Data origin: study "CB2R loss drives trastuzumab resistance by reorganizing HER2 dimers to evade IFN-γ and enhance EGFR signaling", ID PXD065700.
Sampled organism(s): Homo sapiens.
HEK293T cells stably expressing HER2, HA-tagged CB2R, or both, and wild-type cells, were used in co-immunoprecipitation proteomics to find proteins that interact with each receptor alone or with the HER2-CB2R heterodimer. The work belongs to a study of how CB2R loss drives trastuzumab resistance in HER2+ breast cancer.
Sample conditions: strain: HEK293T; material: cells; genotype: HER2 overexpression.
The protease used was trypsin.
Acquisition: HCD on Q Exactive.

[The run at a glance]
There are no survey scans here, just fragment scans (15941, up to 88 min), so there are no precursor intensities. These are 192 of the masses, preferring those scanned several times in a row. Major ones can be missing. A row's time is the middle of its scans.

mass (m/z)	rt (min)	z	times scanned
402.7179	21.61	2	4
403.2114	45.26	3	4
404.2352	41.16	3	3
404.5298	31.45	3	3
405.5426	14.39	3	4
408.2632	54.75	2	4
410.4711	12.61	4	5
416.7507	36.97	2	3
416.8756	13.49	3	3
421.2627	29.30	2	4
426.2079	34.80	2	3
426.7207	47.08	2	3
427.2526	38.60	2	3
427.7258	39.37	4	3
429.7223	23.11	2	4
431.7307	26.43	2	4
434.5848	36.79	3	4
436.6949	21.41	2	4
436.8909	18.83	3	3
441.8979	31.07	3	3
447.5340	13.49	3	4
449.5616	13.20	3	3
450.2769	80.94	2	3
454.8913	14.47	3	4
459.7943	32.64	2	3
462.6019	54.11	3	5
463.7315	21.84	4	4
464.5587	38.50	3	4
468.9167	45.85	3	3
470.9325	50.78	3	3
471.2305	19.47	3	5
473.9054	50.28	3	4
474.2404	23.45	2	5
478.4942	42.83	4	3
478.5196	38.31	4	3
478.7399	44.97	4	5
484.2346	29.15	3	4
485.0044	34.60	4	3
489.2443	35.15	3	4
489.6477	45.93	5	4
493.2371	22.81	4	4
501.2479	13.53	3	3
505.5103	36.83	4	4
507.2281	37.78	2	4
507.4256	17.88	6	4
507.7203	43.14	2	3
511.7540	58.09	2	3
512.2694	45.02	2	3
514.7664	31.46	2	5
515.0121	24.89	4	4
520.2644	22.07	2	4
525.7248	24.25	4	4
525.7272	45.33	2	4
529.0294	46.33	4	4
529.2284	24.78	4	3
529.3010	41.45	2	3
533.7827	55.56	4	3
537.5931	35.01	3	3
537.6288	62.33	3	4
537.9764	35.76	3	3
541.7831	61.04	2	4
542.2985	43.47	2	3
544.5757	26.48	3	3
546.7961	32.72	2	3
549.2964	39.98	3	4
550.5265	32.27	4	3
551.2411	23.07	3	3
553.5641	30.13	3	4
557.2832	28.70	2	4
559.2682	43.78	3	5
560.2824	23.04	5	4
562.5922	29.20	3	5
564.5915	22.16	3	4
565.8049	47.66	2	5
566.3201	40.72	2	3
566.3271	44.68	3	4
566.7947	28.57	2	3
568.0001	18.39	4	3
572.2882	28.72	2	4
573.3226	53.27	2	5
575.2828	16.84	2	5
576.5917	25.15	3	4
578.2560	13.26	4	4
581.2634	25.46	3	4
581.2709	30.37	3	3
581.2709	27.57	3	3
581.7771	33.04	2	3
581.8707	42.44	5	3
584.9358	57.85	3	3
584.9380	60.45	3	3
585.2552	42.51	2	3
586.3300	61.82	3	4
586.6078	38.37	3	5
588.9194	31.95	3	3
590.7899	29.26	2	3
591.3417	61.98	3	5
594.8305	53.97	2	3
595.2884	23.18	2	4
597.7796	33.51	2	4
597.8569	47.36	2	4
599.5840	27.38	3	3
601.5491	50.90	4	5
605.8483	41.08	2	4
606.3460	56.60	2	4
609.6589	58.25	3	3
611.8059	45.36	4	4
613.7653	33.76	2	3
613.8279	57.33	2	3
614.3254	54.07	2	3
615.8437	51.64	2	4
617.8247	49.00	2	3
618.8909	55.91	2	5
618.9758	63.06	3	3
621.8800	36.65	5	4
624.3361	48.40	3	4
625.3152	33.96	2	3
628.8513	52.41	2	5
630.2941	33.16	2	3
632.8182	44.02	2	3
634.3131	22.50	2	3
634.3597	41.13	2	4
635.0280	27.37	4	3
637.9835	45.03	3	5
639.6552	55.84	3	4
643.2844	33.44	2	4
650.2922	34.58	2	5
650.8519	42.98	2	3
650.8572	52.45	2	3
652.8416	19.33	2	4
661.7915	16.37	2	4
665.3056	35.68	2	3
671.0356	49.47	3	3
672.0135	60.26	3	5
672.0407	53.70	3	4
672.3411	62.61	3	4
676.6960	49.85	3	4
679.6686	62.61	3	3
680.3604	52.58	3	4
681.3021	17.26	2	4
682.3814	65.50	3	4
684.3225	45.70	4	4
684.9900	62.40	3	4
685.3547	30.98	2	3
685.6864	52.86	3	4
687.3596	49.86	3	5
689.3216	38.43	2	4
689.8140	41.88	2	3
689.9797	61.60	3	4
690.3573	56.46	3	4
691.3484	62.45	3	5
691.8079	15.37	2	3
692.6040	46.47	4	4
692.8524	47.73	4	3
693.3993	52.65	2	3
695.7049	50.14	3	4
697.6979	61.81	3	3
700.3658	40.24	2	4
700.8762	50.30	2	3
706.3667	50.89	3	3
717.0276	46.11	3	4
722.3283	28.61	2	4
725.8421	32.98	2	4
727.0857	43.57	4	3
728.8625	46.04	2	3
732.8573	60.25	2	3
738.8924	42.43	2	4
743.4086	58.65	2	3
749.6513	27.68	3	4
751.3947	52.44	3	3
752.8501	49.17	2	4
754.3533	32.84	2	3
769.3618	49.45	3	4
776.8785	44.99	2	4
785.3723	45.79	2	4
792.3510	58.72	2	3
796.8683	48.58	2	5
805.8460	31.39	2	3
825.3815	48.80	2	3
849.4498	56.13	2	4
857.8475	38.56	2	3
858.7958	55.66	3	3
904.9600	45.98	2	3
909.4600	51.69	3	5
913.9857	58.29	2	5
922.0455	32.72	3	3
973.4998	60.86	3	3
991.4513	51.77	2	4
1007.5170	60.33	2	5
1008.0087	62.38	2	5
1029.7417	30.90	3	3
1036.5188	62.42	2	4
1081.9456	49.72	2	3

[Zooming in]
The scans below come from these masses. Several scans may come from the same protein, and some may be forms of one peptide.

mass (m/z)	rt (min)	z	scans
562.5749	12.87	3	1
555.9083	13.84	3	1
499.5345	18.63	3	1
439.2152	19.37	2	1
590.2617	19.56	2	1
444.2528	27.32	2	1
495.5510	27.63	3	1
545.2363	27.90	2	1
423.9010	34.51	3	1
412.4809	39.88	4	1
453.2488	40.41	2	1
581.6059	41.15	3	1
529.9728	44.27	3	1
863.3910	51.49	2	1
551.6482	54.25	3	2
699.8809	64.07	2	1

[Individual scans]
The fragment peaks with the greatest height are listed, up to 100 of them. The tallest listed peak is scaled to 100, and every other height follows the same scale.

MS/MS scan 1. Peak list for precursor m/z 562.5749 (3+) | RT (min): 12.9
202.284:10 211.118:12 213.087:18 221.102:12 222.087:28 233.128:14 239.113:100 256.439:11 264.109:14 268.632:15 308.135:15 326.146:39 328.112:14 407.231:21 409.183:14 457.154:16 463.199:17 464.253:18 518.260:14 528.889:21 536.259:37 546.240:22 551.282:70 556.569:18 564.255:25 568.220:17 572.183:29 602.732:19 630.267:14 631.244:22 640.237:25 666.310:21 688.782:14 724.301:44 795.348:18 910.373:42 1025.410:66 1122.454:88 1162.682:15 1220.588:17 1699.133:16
Annotated peaks:
* 211.118 = a2
* 213.087 = internal PD
* 221.102 = b2-H2O
* 239.113 = b2
* 308.135 = b3-H2O
* 326.146 = b3
* 328.112 = internal PDD
* 407.231 = y3
* 409.183 = b4-H2O
* 457.154 = internal PDDE
* 464.253 = y4
* 528.889 = y14^3+
* 536.259 = a5
* 546.240 = b5-H2O
* 551.282 = y5
* 556.569 = precursor-H2O^3+
* 564.255 = b5
* 568.220 = b10^2+
* 572.183 = internal PDDED
* 602.732 = b11-H2O^2+
* 630.267 = y11^2+
* 631.244 = b12-H2O^2+
* 640.237 = b12^2+
* 666.310 = y6
* 688.782 = b13^2+
* 724.301 = y13^2+
* 795.348 = y7
* 910.373 = y8
* 1025.410 = y9
* 1122.454 = y10
Proposed peptide: THSTHPDDEDSGPYK 99%
Source protein: DNA-directed RNA polymerase II subunit RPB1 (POLR2A, P24928)

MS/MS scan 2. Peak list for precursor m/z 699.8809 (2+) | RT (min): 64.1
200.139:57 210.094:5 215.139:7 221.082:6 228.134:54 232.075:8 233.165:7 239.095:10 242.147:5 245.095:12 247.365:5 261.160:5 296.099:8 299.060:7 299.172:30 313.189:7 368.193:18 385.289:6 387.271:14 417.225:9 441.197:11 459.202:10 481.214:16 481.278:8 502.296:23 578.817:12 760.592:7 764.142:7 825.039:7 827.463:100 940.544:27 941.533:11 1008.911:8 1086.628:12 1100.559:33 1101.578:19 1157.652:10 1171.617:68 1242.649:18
Annotated peaks:
* 200.139 = a2
* 228.134 = b2
* 232.075 = internal AC[+57.0215]
* 299.172 = b3
* 387.271 = y3
* 441.197 = internal PIDD
* 459.202 = b4
* 502.296 = y4
* 827.463 = y7
* 940.544 = y8
* 1171.617 = y10
* 1242.649 = y11
Proposed peptide: [+57.0215]-VAAC[+57.0215]LPIDDVLR 80%; another sequence or form 20%
Source protein: Protein cereblon (CRBN, Q96SW2), if the peptide is right

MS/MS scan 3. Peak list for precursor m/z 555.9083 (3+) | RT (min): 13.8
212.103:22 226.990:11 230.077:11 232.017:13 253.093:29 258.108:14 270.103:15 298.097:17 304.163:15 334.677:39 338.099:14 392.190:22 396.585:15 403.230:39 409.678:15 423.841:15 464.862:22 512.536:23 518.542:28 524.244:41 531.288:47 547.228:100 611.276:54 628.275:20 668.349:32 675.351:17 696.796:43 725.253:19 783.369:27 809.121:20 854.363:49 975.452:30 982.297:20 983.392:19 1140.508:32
Annotated peaks:
* 334.677 = y5^2+
* 392.190 = y6^2+
* 403.230 = y3
* 531.288 = y4
* 628.275 = y10^2+
* 668.349 = y5
* 696.796 = y11^2+
* 783.369 = y6
* 1140.508 = y9
Proposed peptide: LC[+57.0215]HDNNEDHQLDR 99%
Source protein: RING finger and CHY zinc finger domain-containing protein 1 (RCHY1, Q96PM5)

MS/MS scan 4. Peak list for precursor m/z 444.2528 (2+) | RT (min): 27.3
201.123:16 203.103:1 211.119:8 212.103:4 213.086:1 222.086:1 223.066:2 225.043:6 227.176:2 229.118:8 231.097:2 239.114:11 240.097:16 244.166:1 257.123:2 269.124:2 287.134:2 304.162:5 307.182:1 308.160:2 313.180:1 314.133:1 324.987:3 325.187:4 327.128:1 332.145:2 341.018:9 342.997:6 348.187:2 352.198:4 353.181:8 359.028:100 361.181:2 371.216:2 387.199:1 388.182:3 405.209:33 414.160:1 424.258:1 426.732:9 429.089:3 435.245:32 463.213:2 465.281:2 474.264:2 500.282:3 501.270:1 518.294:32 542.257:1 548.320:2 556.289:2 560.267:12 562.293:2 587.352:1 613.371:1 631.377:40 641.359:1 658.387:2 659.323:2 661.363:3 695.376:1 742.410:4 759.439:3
Annotated peaks:
* 203.103 = internal TE-CO
* 213.086 = internal TE-H2O
* 227.176 = internal LL
* 231.097 = internal TE
* 239.114 = b2-H2O
* 240.097 = b2-NH3
* 257.123 = b2
* 287.134 = y2-NH3
* 304.162 = y2
* 352.198 = b3-H2O
* 353.181 = b3-NH3
* 371.216 = y6-H2O^2+
* 387.199 = y3-H2O
* 388.182 = y3-NH3
* 405.209 = y3
* 435.245 = precursor-H2O^2+
* 465.281 = b4-H2O
* 500.282 = y4-H2O
* 501.270 = y4-NH3
* 518.294 = y4
* 613.371 = y5-H2O
* 631.377 = y5
* 695.376 = b6-H2O
* 742.410 = y6-NH3
* 759.439 = y6
Proposed peptide: QQLLTER 99%
Source protein: SWI/SNF complex subunit SMARCC1 (SMARCC1, Q92922)

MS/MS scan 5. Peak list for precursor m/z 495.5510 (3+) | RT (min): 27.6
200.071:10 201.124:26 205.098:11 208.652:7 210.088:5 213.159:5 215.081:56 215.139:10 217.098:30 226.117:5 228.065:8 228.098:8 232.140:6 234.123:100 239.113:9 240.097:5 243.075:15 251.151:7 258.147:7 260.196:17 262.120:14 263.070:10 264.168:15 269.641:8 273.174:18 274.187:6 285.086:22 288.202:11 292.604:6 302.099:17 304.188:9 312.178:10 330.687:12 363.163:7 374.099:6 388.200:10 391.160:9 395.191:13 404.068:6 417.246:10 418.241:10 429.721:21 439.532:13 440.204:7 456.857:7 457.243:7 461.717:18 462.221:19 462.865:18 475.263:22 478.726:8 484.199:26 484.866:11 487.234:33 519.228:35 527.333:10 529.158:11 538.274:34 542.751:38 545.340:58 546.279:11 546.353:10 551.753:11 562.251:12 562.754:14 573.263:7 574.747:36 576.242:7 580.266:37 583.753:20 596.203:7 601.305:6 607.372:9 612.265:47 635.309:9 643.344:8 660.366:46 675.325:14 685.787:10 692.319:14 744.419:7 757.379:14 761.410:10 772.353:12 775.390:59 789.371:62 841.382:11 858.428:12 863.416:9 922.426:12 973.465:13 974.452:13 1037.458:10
Annotated peaks:
* 208.652 = y3^2+
* 234.123 = a2
* 260.196 = y2
* 262.120 = b2
* 264.168 = y4-H2O^2+
* 273.174 = y4^2+
* 302.099 = internal GED
* 330.687 = y5^2+
* 388.200 = y6^2+
* 429.721 = y7-CH4SO^2+
* 461.717 = y7^2+
* 462.221 = y7^2+ M+1
* 487.234 = y8-CH4SO^2+
* 519.228 = y8^2+
* 527.333 = y4-H2O
* 545.340 = y4
* 551.753 = y9-CH4SO^2+
* 574.747 = y9-H2O^2+
* 580.266 = y10-CH4SO^2+
* 583.753 = y9^2+
* 612.265 = y10^2+
* 643.344 = y5-NH3
* 660.366 = y5
* 757.379 = y6-H2O
* 775.390 = y6
* 858.428 = y7-CH4SO
* 922.426 = y7
* 1037.458 = y8
Proposed peptide: NFGEDM[+15.9949]DDERLK 99%
Source protein: Polyadenylate-binding protein 1 (PABPC1, P11940) (or a close relative)

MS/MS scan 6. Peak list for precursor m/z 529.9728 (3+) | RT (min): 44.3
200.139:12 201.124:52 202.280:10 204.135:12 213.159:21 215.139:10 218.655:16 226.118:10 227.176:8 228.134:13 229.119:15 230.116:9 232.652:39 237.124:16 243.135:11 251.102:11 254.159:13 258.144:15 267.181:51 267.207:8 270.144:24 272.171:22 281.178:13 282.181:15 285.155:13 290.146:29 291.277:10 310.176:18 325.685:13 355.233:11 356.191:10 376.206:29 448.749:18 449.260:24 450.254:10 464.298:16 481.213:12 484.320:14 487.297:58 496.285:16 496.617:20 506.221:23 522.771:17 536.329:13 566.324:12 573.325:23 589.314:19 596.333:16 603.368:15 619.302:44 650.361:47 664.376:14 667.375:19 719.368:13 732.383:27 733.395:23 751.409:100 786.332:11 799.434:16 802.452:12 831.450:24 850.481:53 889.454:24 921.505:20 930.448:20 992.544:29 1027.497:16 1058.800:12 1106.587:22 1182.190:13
Annotated peaks:
* 254.159 = y2-H2O
* 270.144 = b3
* 272.171 = y2
* 282.181 = internal PAL
* 285.155 = internal VNA
* 325.685 = y5^2+
* 356.191 = internal VNAA
* 376.206 = y6^2+
* 487.297 = y4
* 496.285 = y14^3+
* 496.617 = y14^3+ M+1
* 566.324 = internal PALVNA
* 596.333 = b6
* 650.361 = y5
* 667.375 = b7
* 733.395 = y6-H2O
* 751.409 = y6
* 850.481 = y7
* 921.505 = y8
* 992.544 = y9
* 1106.587 = y10
Proposed peptide: TPALVNAAVTYSKPR 90%
Source protein: ATP synthase F(0) complex subunit g, mitochondrial (ATP5MG, O75964)

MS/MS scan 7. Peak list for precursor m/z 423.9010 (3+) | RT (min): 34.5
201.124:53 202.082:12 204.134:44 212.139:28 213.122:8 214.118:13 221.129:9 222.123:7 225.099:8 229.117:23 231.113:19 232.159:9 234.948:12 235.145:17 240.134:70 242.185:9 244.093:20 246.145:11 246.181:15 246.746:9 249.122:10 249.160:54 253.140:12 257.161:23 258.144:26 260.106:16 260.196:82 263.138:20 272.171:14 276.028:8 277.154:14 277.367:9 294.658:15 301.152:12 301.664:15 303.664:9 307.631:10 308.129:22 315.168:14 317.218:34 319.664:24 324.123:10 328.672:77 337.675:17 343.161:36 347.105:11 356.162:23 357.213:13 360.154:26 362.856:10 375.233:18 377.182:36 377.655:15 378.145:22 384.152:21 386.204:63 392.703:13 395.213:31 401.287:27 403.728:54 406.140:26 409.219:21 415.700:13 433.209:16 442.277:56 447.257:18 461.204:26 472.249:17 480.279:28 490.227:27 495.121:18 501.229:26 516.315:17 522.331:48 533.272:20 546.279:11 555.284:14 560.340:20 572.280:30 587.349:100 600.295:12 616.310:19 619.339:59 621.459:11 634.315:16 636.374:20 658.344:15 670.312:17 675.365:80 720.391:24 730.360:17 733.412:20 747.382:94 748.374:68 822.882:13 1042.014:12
Annotated peaks:
* 240.134 = b2-NH3
* 242.185 = y2-H2O
* 257.161 = b2
* 260.196 = y2
* 315.168 = internal TNV
* 377.182 = internal NVY
* 386.204 = b3
* 415.700 = b7-NH3^2+
* 522.331 = y4
* 533.272 = b4
* 616.310 = b5-H2O
* 619.339 = y5-NH3
* 634.315 = b5
* 636.374 = y5
* 720.391 = y6-NH3
* 730.360 = b6-H2O
* 748.374 = b6
Proposed peptide: [+57.0215]-AKEFTNVYIK 40%; AK[+57.0215]EFTNVYIK 30%; another sequence or form 30%
Source protein: Polyadenylate-binding protein 1 (PABPC1, P11940) (or a close relative), if the peptide is right

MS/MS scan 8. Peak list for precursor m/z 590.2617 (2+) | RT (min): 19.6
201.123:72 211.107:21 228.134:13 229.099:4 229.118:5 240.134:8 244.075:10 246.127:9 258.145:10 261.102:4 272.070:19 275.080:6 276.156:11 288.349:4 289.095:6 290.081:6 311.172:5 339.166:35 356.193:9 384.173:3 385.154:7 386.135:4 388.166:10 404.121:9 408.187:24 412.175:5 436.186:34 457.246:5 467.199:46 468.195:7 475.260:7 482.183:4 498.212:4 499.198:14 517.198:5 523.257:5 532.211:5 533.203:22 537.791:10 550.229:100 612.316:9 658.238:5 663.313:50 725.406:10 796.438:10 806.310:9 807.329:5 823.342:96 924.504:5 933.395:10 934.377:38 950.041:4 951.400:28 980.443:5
Annotated peaks:
* 201.123 = a2
* 211.107 = b2-H2O
* 228.134 = internal VQ
* 229.118 = b2
* 258.145 = y2-H2O
* 261.102 = internal QC[+57.0215]-CO
* 272.070 = internal C[+57.0215]E-H2O
* 275.080 = internal NC[+57.0215]
* 276.156 = y2
* 289.095 = internal QC[+57.0215]
* 290.081 = internal C[+57.0215]E
* 339.166 = b3-H2O
* 388.166 = internal VQC[+57.0215]
* 404.121 = internal NC[+57.0215]E
* 412.175 = y6^2+
* 436.186 = y3
* 467.199 = y7-H2O^2+
* 499.198 = b4-H2O
* 533.203 = y4-NH3
* 550.229 = y4
* 663.313 = y5
* 806.310 = y6-NH3
* 823.342 = y6
* 933.395 = y7-H2O
* 934.377 = y7-NH3
* 951.400 = y7
Proposed peptide: EVQC[+57.0215]INC[+57.0215]EK 99%
Source protein: RING finger and CHY zinc finger domain-containing protein 1 (RCHY1, Q96PM5)

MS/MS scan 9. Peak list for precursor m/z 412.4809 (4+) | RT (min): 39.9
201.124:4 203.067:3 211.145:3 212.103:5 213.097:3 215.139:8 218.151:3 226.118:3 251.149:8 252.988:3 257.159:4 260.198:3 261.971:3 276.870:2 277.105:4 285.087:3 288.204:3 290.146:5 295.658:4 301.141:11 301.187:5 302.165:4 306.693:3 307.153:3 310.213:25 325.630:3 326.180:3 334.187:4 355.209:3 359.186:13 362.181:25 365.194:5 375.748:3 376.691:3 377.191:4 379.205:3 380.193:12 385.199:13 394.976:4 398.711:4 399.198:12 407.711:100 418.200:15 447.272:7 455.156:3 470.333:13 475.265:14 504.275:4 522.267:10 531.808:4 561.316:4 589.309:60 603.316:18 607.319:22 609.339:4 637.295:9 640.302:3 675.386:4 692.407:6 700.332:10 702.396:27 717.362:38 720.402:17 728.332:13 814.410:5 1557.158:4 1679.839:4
Annotated peaks:
* 211.145 = internal IP
* 212.103 = internal PN
* 215.139 = a2
* 251.149 = internal LH
* 290.146 = y2
* 302.165 = y4^2+
* 359.186 = y5^2+
* 362.181 = b3-H2O
* 365.194 = internal HIN
* 380.193 = b3
* 398.711 = y6-H2O^2+
* 399.198 = y6-NH3^2+
* 407.711 = y6^2+
* 418.200 = y3
* 475.265 = b4-H2O
* 589.309 = b5-H2O
* 603.316 = y4
* 607.319 = b5
* 640.302 = internal PNK[+57.0215]QD
* 692.407 = a6
* 700.332 = y5-NH3
* 702.396 = b6-H2O
* 717.362 = y5
* 720.402 = b6
* 814.410 = y6
Proposed peptide: ELHINLIPNK[+57.0215]QDR 90%
Source protein: Heat shock protein HSP 90-alpha (HSP90AA1, P07900)

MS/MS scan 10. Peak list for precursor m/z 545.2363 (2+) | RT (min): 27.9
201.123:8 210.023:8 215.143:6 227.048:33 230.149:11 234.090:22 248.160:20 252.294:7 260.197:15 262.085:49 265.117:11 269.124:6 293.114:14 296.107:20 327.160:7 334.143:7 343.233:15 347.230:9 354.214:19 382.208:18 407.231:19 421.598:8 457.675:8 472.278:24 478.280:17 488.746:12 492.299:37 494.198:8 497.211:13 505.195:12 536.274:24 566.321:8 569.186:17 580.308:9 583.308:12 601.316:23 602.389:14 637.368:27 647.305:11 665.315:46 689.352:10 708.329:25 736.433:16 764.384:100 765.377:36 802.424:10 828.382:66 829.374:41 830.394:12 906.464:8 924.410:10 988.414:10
Annotated peaks:
* 234.090 = a2
* 260.197 = y2
* 262.085 = b2
* 343.233 = y3-CH4SO
* 407.231 = y3
* 472.278 = y4-CH4SO
* 536.274 = y4
* 601.316 = y5-CH4SO
* 647.305 = y5-H2O
* 665.315 = y5
* 764.384 = y6-CH4SO
* 828.382 = y6
* 924.410 = y7-CH4SO
* 988.414 = y7
Proposed peptide: TC[+57.0215]YEEM[+15.9949]LK 99%
Source protein: RING finger and CHY zinc finger domain-containing protein 1 (RCHY1, Q96PM5)

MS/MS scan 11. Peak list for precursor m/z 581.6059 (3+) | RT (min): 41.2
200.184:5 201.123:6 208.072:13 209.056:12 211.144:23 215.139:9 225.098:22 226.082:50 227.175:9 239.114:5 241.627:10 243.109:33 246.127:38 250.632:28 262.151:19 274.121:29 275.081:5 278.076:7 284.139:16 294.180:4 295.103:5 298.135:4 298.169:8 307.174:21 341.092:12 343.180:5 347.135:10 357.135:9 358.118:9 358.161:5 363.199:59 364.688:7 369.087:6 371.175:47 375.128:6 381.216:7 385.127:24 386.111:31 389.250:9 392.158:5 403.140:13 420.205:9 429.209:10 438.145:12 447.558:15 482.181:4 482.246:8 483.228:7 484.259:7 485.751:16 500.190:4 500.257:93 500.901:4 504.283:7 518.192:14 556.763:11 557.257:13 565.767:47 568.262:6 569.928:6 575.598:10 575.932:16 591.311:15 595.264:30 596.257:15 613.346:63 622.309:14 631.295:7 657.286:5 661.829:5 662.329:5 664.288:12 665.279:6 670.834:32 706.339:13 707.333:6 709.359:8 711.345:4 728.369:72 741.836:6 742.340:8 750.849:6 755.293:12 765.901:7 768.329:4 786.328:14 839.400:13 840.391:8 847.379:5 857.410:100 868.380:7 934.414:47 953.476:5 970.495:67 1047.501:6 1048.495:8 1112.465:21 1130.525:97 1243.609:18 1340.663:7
Annotated peaks:
* 211.144 = internal PI
* 225.098 = b2-H2O
* 226.082 = b2-NH3
* 239.114 = internal HT
* 241.627 = y4-H2O^2+
* 243.109 = b2
* 246.127 = internal IC[+57.0215]-CO
* 250.632 = y4^2+
* 262.151 = y2
* 274.121 = internal IC[+57.0215]
* 275.081 = internal NC[+57.0215]
* 298.169 = y5-H2O^2+
* 307.174 = y5^2+
* 358.161 = internal LED
* 363.199 = y3
* 364.688 = y6^2+
* 371.175 = internal C[+57.0215]PI
* 385.127 = b3-H2O
* 386.111 = b3-NH3
* 403.140 = b3
* 420.205 = y7-H2O^2+
* 429.209 = y7^2+
* 447.558 = y11^3+
* 482.181 = b4-H2O
* 482.246 = y4-H2O
* 483.228 = y4-NH3
* 484.259 = internal PIC[+57.0215]L
* 485.751 = y8^2+
* 500.190 = b4
* 500.257 = y4
* 500.901 = y12^3+
* 518.192 = internal C[+57.0215]LED
* 556.763 = y9-H2O^2+
* 557.257 = y9-NH3^2+
* 565.767 = y9^2+
* 575.598 = precursor-H2O^3+
* 575.932 = precursor-NH3^3+
* 595.264 = b5-H2O
* 613.346 = y5
* 622.309 = y10^2+
* 661.829 = y11-H2O^2+
* 662.329 = y11-H2O^2+ M+1
* 670.834 = y11^2+
* 711.345 = y6-NH3
* 728.369 = y6
* 742.340 = y12-NH3^2+
* 750.849 = y12^2+
* 755.293 = b6-H2O
* 839.400 = y7-H2O
* 840.391 = y7-NH3
* 857.410 = y7
* 868.380 = b7-H2O
* 953.476 = y8-NH3
* 970.495 = y8
* 1130.525 = y9
* 1243.609 = y10
* 1340.663 = y11
Proposed peptide: QNC[+57.0215]PIC[+57.0215]LEDIHTSR 99%
Source protein: RING finger and CHY zinc finger domain-containing protein 1 (RCHY1, Q96PM5)

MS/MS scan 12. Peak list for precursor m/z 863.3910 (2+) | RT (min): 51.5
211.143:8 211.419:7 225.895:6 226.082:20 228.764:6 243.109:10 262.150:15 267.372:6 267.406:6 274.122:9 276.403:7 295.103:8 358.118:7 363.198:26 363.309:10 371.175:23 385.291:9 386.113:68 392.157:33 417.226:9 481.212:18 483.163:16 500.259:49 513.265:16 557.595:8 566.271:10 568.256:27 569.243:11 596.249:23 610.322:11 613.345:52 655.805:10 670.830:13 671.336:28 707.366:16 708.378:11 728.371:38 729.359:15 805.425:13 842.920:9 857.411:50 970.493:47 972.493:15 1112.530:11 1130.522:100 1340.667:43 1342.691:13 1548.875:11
Relative to scan 11, this peptide measures about 17.03 Da lighter. Shared peaks include that scan's y4, y5, y6, y7, y8, y9, y11 and y11^2+. Moved by the same mass: that scan's b2 to 226.082, b3 to 386.113, b4 to 483.163.
Annotated peaks:
* 211.143 = internal PI
* 226.082 = b2
* 262.150 = y2
* 274.122 = internal IC[+57.0215]
* 358.118 = a3
* 363.198 = y3
* 371.175 = internal C[+57.0215]PI
* 386.113 = b3
* 483.163 = b4
* 500.259 = y4
* 568.256 = a5
* 596.249 = b5
* 613.345 = y5
* 670.830 = y11^2+
* 728.371 = y6
* 857.411 = y7
* 970.493 = y8
* 1112.530 = y9-H2O
* 1130.522 = y9
* 1340.667 = y11
Proposed peptide: [-17.0265]-QNC[+57.0215]PIC[+57.0215]LEDIHTSR 99%
Source protein: RING finger and CHY zinc finger domain-containing protein 1 (RCHY1, Q96PM5)

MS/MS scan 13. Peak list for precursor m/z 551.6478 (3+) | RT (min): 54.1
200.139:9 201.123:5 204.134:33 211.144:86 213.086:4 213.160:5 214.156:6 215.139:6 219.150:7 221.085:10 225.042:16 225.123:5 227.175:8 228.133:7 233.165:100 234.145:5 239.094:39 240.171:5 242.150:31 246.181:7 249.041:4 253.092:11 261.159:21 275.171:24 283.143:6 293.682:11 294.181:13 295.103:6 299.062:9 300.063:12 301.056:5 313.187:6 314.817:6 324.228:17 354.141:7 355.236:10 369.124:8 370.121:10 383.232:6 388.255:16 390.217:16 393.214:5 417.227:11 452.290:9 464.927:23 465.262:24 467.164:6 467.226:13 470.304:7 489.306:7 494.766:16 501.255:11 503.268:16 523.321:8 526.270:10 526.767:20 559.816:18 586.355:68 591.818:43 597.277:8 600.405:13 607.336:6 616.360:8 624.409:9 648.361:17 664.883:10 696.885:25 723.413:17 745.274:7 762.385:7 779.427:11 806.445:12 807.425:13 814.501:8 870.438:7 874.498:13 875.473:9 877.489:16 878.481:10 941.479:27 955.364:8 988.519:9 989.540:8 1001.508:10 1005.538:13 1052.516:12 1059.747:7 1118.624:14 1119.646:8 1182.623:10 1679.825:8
Annotated peaks:
* 204.134 = y2
* 233.165 = a2
* 242.150 = internal LAG
* 261.159 = b2
* 275.171 = y3
* 293.682 = y6^2+
* 313.187 = internal IQA
* 324.228 = internal PLI
* 355.236 = internal LIQ
* 388.255 = y4
* 464.927 = y13^3+
* 465.262 = y13^3+ M+1
* 489.306 = y5
* 523.321 = internal PLIQA
* 526.270 = y10-H2O^2+
* 526.767 = y10-NH3^2+
* 559.816 = y11-CH4SO^2+
* 586.355 = y6
* 591.818 = y11^2+
* 616.360 = y12-CH4SO^2+
* 648.361 = y12^2+
* 664.883 = y13-CH4SO^2+
* 696.885 = y13^2+
* 723.413 = y7
* 806.445 = y8-CH4SO
* 877.489 = y9-CH4SO
* 941.479 = y9
* 1052.516 = y10-NH3
* 1118.624 = y11-CH4SO
* 1182.623 = y11
Proposed peptide: LFPLIQAM[+15.9949]HPTLAGK 99%
Source protein: Polyadenylate-binding protein 1 (PABPC1, P11940) (or a close relative)

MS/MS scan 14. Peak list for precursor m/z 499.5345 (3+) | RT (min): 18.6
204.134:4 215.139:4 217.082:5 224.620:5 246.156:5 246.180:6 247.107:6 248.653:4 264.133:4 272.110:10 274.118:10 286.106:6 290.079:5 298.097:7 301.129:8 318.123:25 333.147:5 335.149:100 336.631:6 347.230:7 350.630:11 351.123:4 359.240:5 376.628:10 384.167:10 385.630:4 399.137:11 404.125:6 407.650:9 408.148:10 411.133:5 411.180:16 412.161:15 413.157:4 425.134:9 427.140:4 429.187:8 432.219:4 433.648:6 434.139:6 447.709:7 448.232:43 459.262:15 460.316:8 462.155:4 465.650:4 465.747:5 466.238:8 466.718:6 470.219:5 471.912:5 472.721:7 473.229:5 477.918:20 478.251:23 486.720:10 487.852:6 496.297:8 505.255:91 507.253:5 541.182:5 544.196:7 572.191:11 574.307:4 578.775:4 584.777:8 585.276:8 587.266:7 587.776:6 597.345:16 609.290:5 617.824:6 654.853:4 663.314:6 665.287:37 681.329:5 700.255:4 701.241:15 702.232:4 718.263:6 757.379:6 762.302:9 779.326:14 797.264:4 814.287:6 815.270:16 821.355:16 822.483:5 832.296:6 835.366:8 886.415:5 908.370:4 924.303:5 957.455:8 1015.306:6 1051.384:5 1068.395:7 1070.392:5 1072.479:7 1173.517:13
Annotated peaks:
* 224.620 = y3^2+
* 264.133 = a2
* 274.118 = b2-H2O
* 286.106 = b4-H2O^2+
* 290.079 = internal C[+57.0215]E
* 298.097 = internal HC[+57.0215]
* 301.129 = internal YH
* 318.123 = y2-NH3
* 333.147 = y5^2+
* 335.149 = y2
* 350.630 = b5-H2O^2+
* 351.123 = b5-NH3^2+
* 404.125 = internal C[+57.0215]EN
* 407.650 = b6-H2O^2+
* 408.148 = b6-NH3^2+
* 411.180 = b3-H2O
* 412.161 = b3-NH3
* 427.140 = internal HC[+57.0215]E
* 429.187 = b3
* 448.232 = y3
* 505.255 = y4
* 541.182 = internal HC[+57.0215]EN
* 572.191 = b4-NH3
* 665.287 = y5
* 700.255 = b5-H2O
* 701.241 = b5-NH3
* 718.263 = b5
* 762.302 = y6-NH3
* 779.326 = y6
* 814.287 = b6-H2O
* 815.270 = b6-NH3
* 832.296 = b6
* 908.370 = y7
* 1051.384 = y8-NH3
* 1068.395 = y8
Proposed peptide: QYHC[+57.0215]ENC[+57.0215]GIC[+57.0215]R 99%
Source protein: RING finger and CHY zinc finger domain-containing protein 1 (RCHY1, Q96PM5)

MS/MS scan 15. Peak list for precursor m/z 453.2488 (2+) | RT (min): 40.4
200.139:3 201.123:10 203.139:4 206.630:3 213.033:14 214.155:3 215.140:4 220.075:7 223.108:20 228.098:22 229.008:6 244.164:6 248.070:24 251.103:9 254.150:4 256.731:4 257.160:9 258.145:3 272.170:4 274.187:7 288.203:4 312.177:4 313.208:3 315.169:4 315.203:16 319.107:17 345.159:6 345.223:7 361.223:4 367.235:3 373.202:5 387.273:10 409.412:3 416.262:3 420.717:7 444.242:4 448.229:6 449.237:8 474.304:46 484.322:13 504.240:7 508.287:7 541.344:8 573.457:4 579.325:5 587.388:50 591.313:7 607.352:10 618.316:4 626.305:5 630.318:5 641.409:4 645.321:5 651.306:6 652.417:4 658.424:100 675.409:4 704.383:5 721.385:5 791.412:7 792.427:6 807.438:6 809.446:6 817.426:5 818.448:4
Annotated peaks:
* 201.123 = internal LS
* 220.075 = a2
* 248.070 = b2
* 257.160 = y2-NH3
* 274.187 = y2
* 319.107 = b3
* 345.159 = internal C[+57.0215]AL
* 387.273 = y3
* 444.242 = precursor-H2O^2+
* 474.304 = y4
* 587.388 = y5
* 658.424 = y6
* 818.448 = y7
Proposed peptide: SC[+57.0215]ALSLVR 99%
Source protein: ATP-dependent RNA helicase A (DHX9, Q08211)

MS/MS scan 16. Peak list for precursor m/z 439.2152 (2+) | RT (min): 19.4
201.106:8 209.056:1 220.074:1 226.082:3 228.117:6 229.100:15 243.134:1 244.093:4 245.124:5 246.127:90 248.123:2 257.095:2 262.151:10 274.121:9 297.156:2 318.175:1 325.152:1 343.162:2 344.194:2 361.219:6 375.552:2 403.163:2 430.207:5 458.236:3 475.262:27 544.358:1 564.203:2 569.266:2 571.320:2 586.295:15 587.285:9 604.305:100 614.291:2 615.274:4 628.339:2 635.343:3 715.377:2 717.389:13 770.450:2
Annotated peaks:
* 226.082 = internal EN-H2O
* 243.134 = internal IE
* 244.093 = internal EN
* 245.124 = y2-NH3
* 246.127 = a2
* 262.151 = y2
* 274.121 = b2
* 325.152 = internal ENV-H2O
* 343.162 = internal ENV
* 344.194 = y3-NH3
* 361.219 = y3
* 403.163 = b3
* 430.207 = precursor-H2O^2+
* 458.236 = y4-NH3
* 475.262 = y4
* 586.295 = y5-H2O
* 604.305 = y5
* 717.389 = y6
Proposed peptide: C[+57.0215]IENVSR 99%
Source protein: RING finger and CHY zinc finger domain-containing protein 1 (RCHY1, Q96PM5)

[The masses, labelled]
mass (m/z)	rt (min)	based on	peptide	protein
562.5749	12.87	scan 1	THSTHPDDEDSGPYK	POLR2A
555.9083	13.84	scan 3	LC[+57.0215]HDNNEDHQLDR	RCHY1
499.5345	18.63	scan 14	QYHC[+57.0215]ENC[+57.0215]GIC[+57.0215]R	RCHY1
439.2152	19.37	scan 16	C[+57.0215]IENVSR	RCHY1
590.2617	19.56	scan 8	EVQC[+57.0215]INC[+57.0215]EK	RCHY1
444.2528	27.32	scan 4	QQLLTER	SMARCC1
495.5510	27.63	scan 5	NFGEDM[+15.9949]DDERLK	PABPC1 (or a close relative)
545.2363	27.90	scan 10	TC[+57.0215]YEEM[+15.9949]LK	RCHY1
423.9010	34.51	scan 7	[+57.0215]-AKEFTNVYIK (only a guess)	PABPC1 (or a close relative), if the peptide is right
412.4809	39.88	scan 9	ELHINLIPNK[+57.0215]QDR	HSP90AA1
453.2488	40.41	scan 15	SC[+57.0215]ALSLVR	DHX9
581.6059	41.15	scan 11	QNC[+57.0215]PIC[+57.0215]LEDIHTSR	RCHY1
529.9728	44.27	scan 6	TPALVNAAVTYSKPR	ATP5MG
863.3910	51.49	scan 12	[-17.0265]-QNC[+57.0215]PIC[+57.0215]LEDIHTSR	RCHY1
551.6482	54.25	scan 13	LFPLIQAM[+15.9949]HPTLAGK	PABPC1 (or a close relative)
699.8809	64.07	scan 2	[+57.0215]-VAAC[+57.0215]LPIDDVLR (uncertain)	CRBN, if the peptide is right

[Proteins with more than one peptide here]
- Scans 3, 8, 10, 11, 12, 14 and 16: 6 peptides of RING finger and CHY zinc finger domain-containing protein 1 (RCHY1, Q96PM5). These scans cover residues 42-54, 59-67, 99-109, 136-156 and 171-178 of its 261 residues.
- Scans 5 and 13: 2 peptides of Polyadenylate-binding protein 1 (PABPC1, P11940). These scans cover residues 197-208 and 566-580 of its 636 residues. Each could also come from a close relative. Scan 7 may belong here too.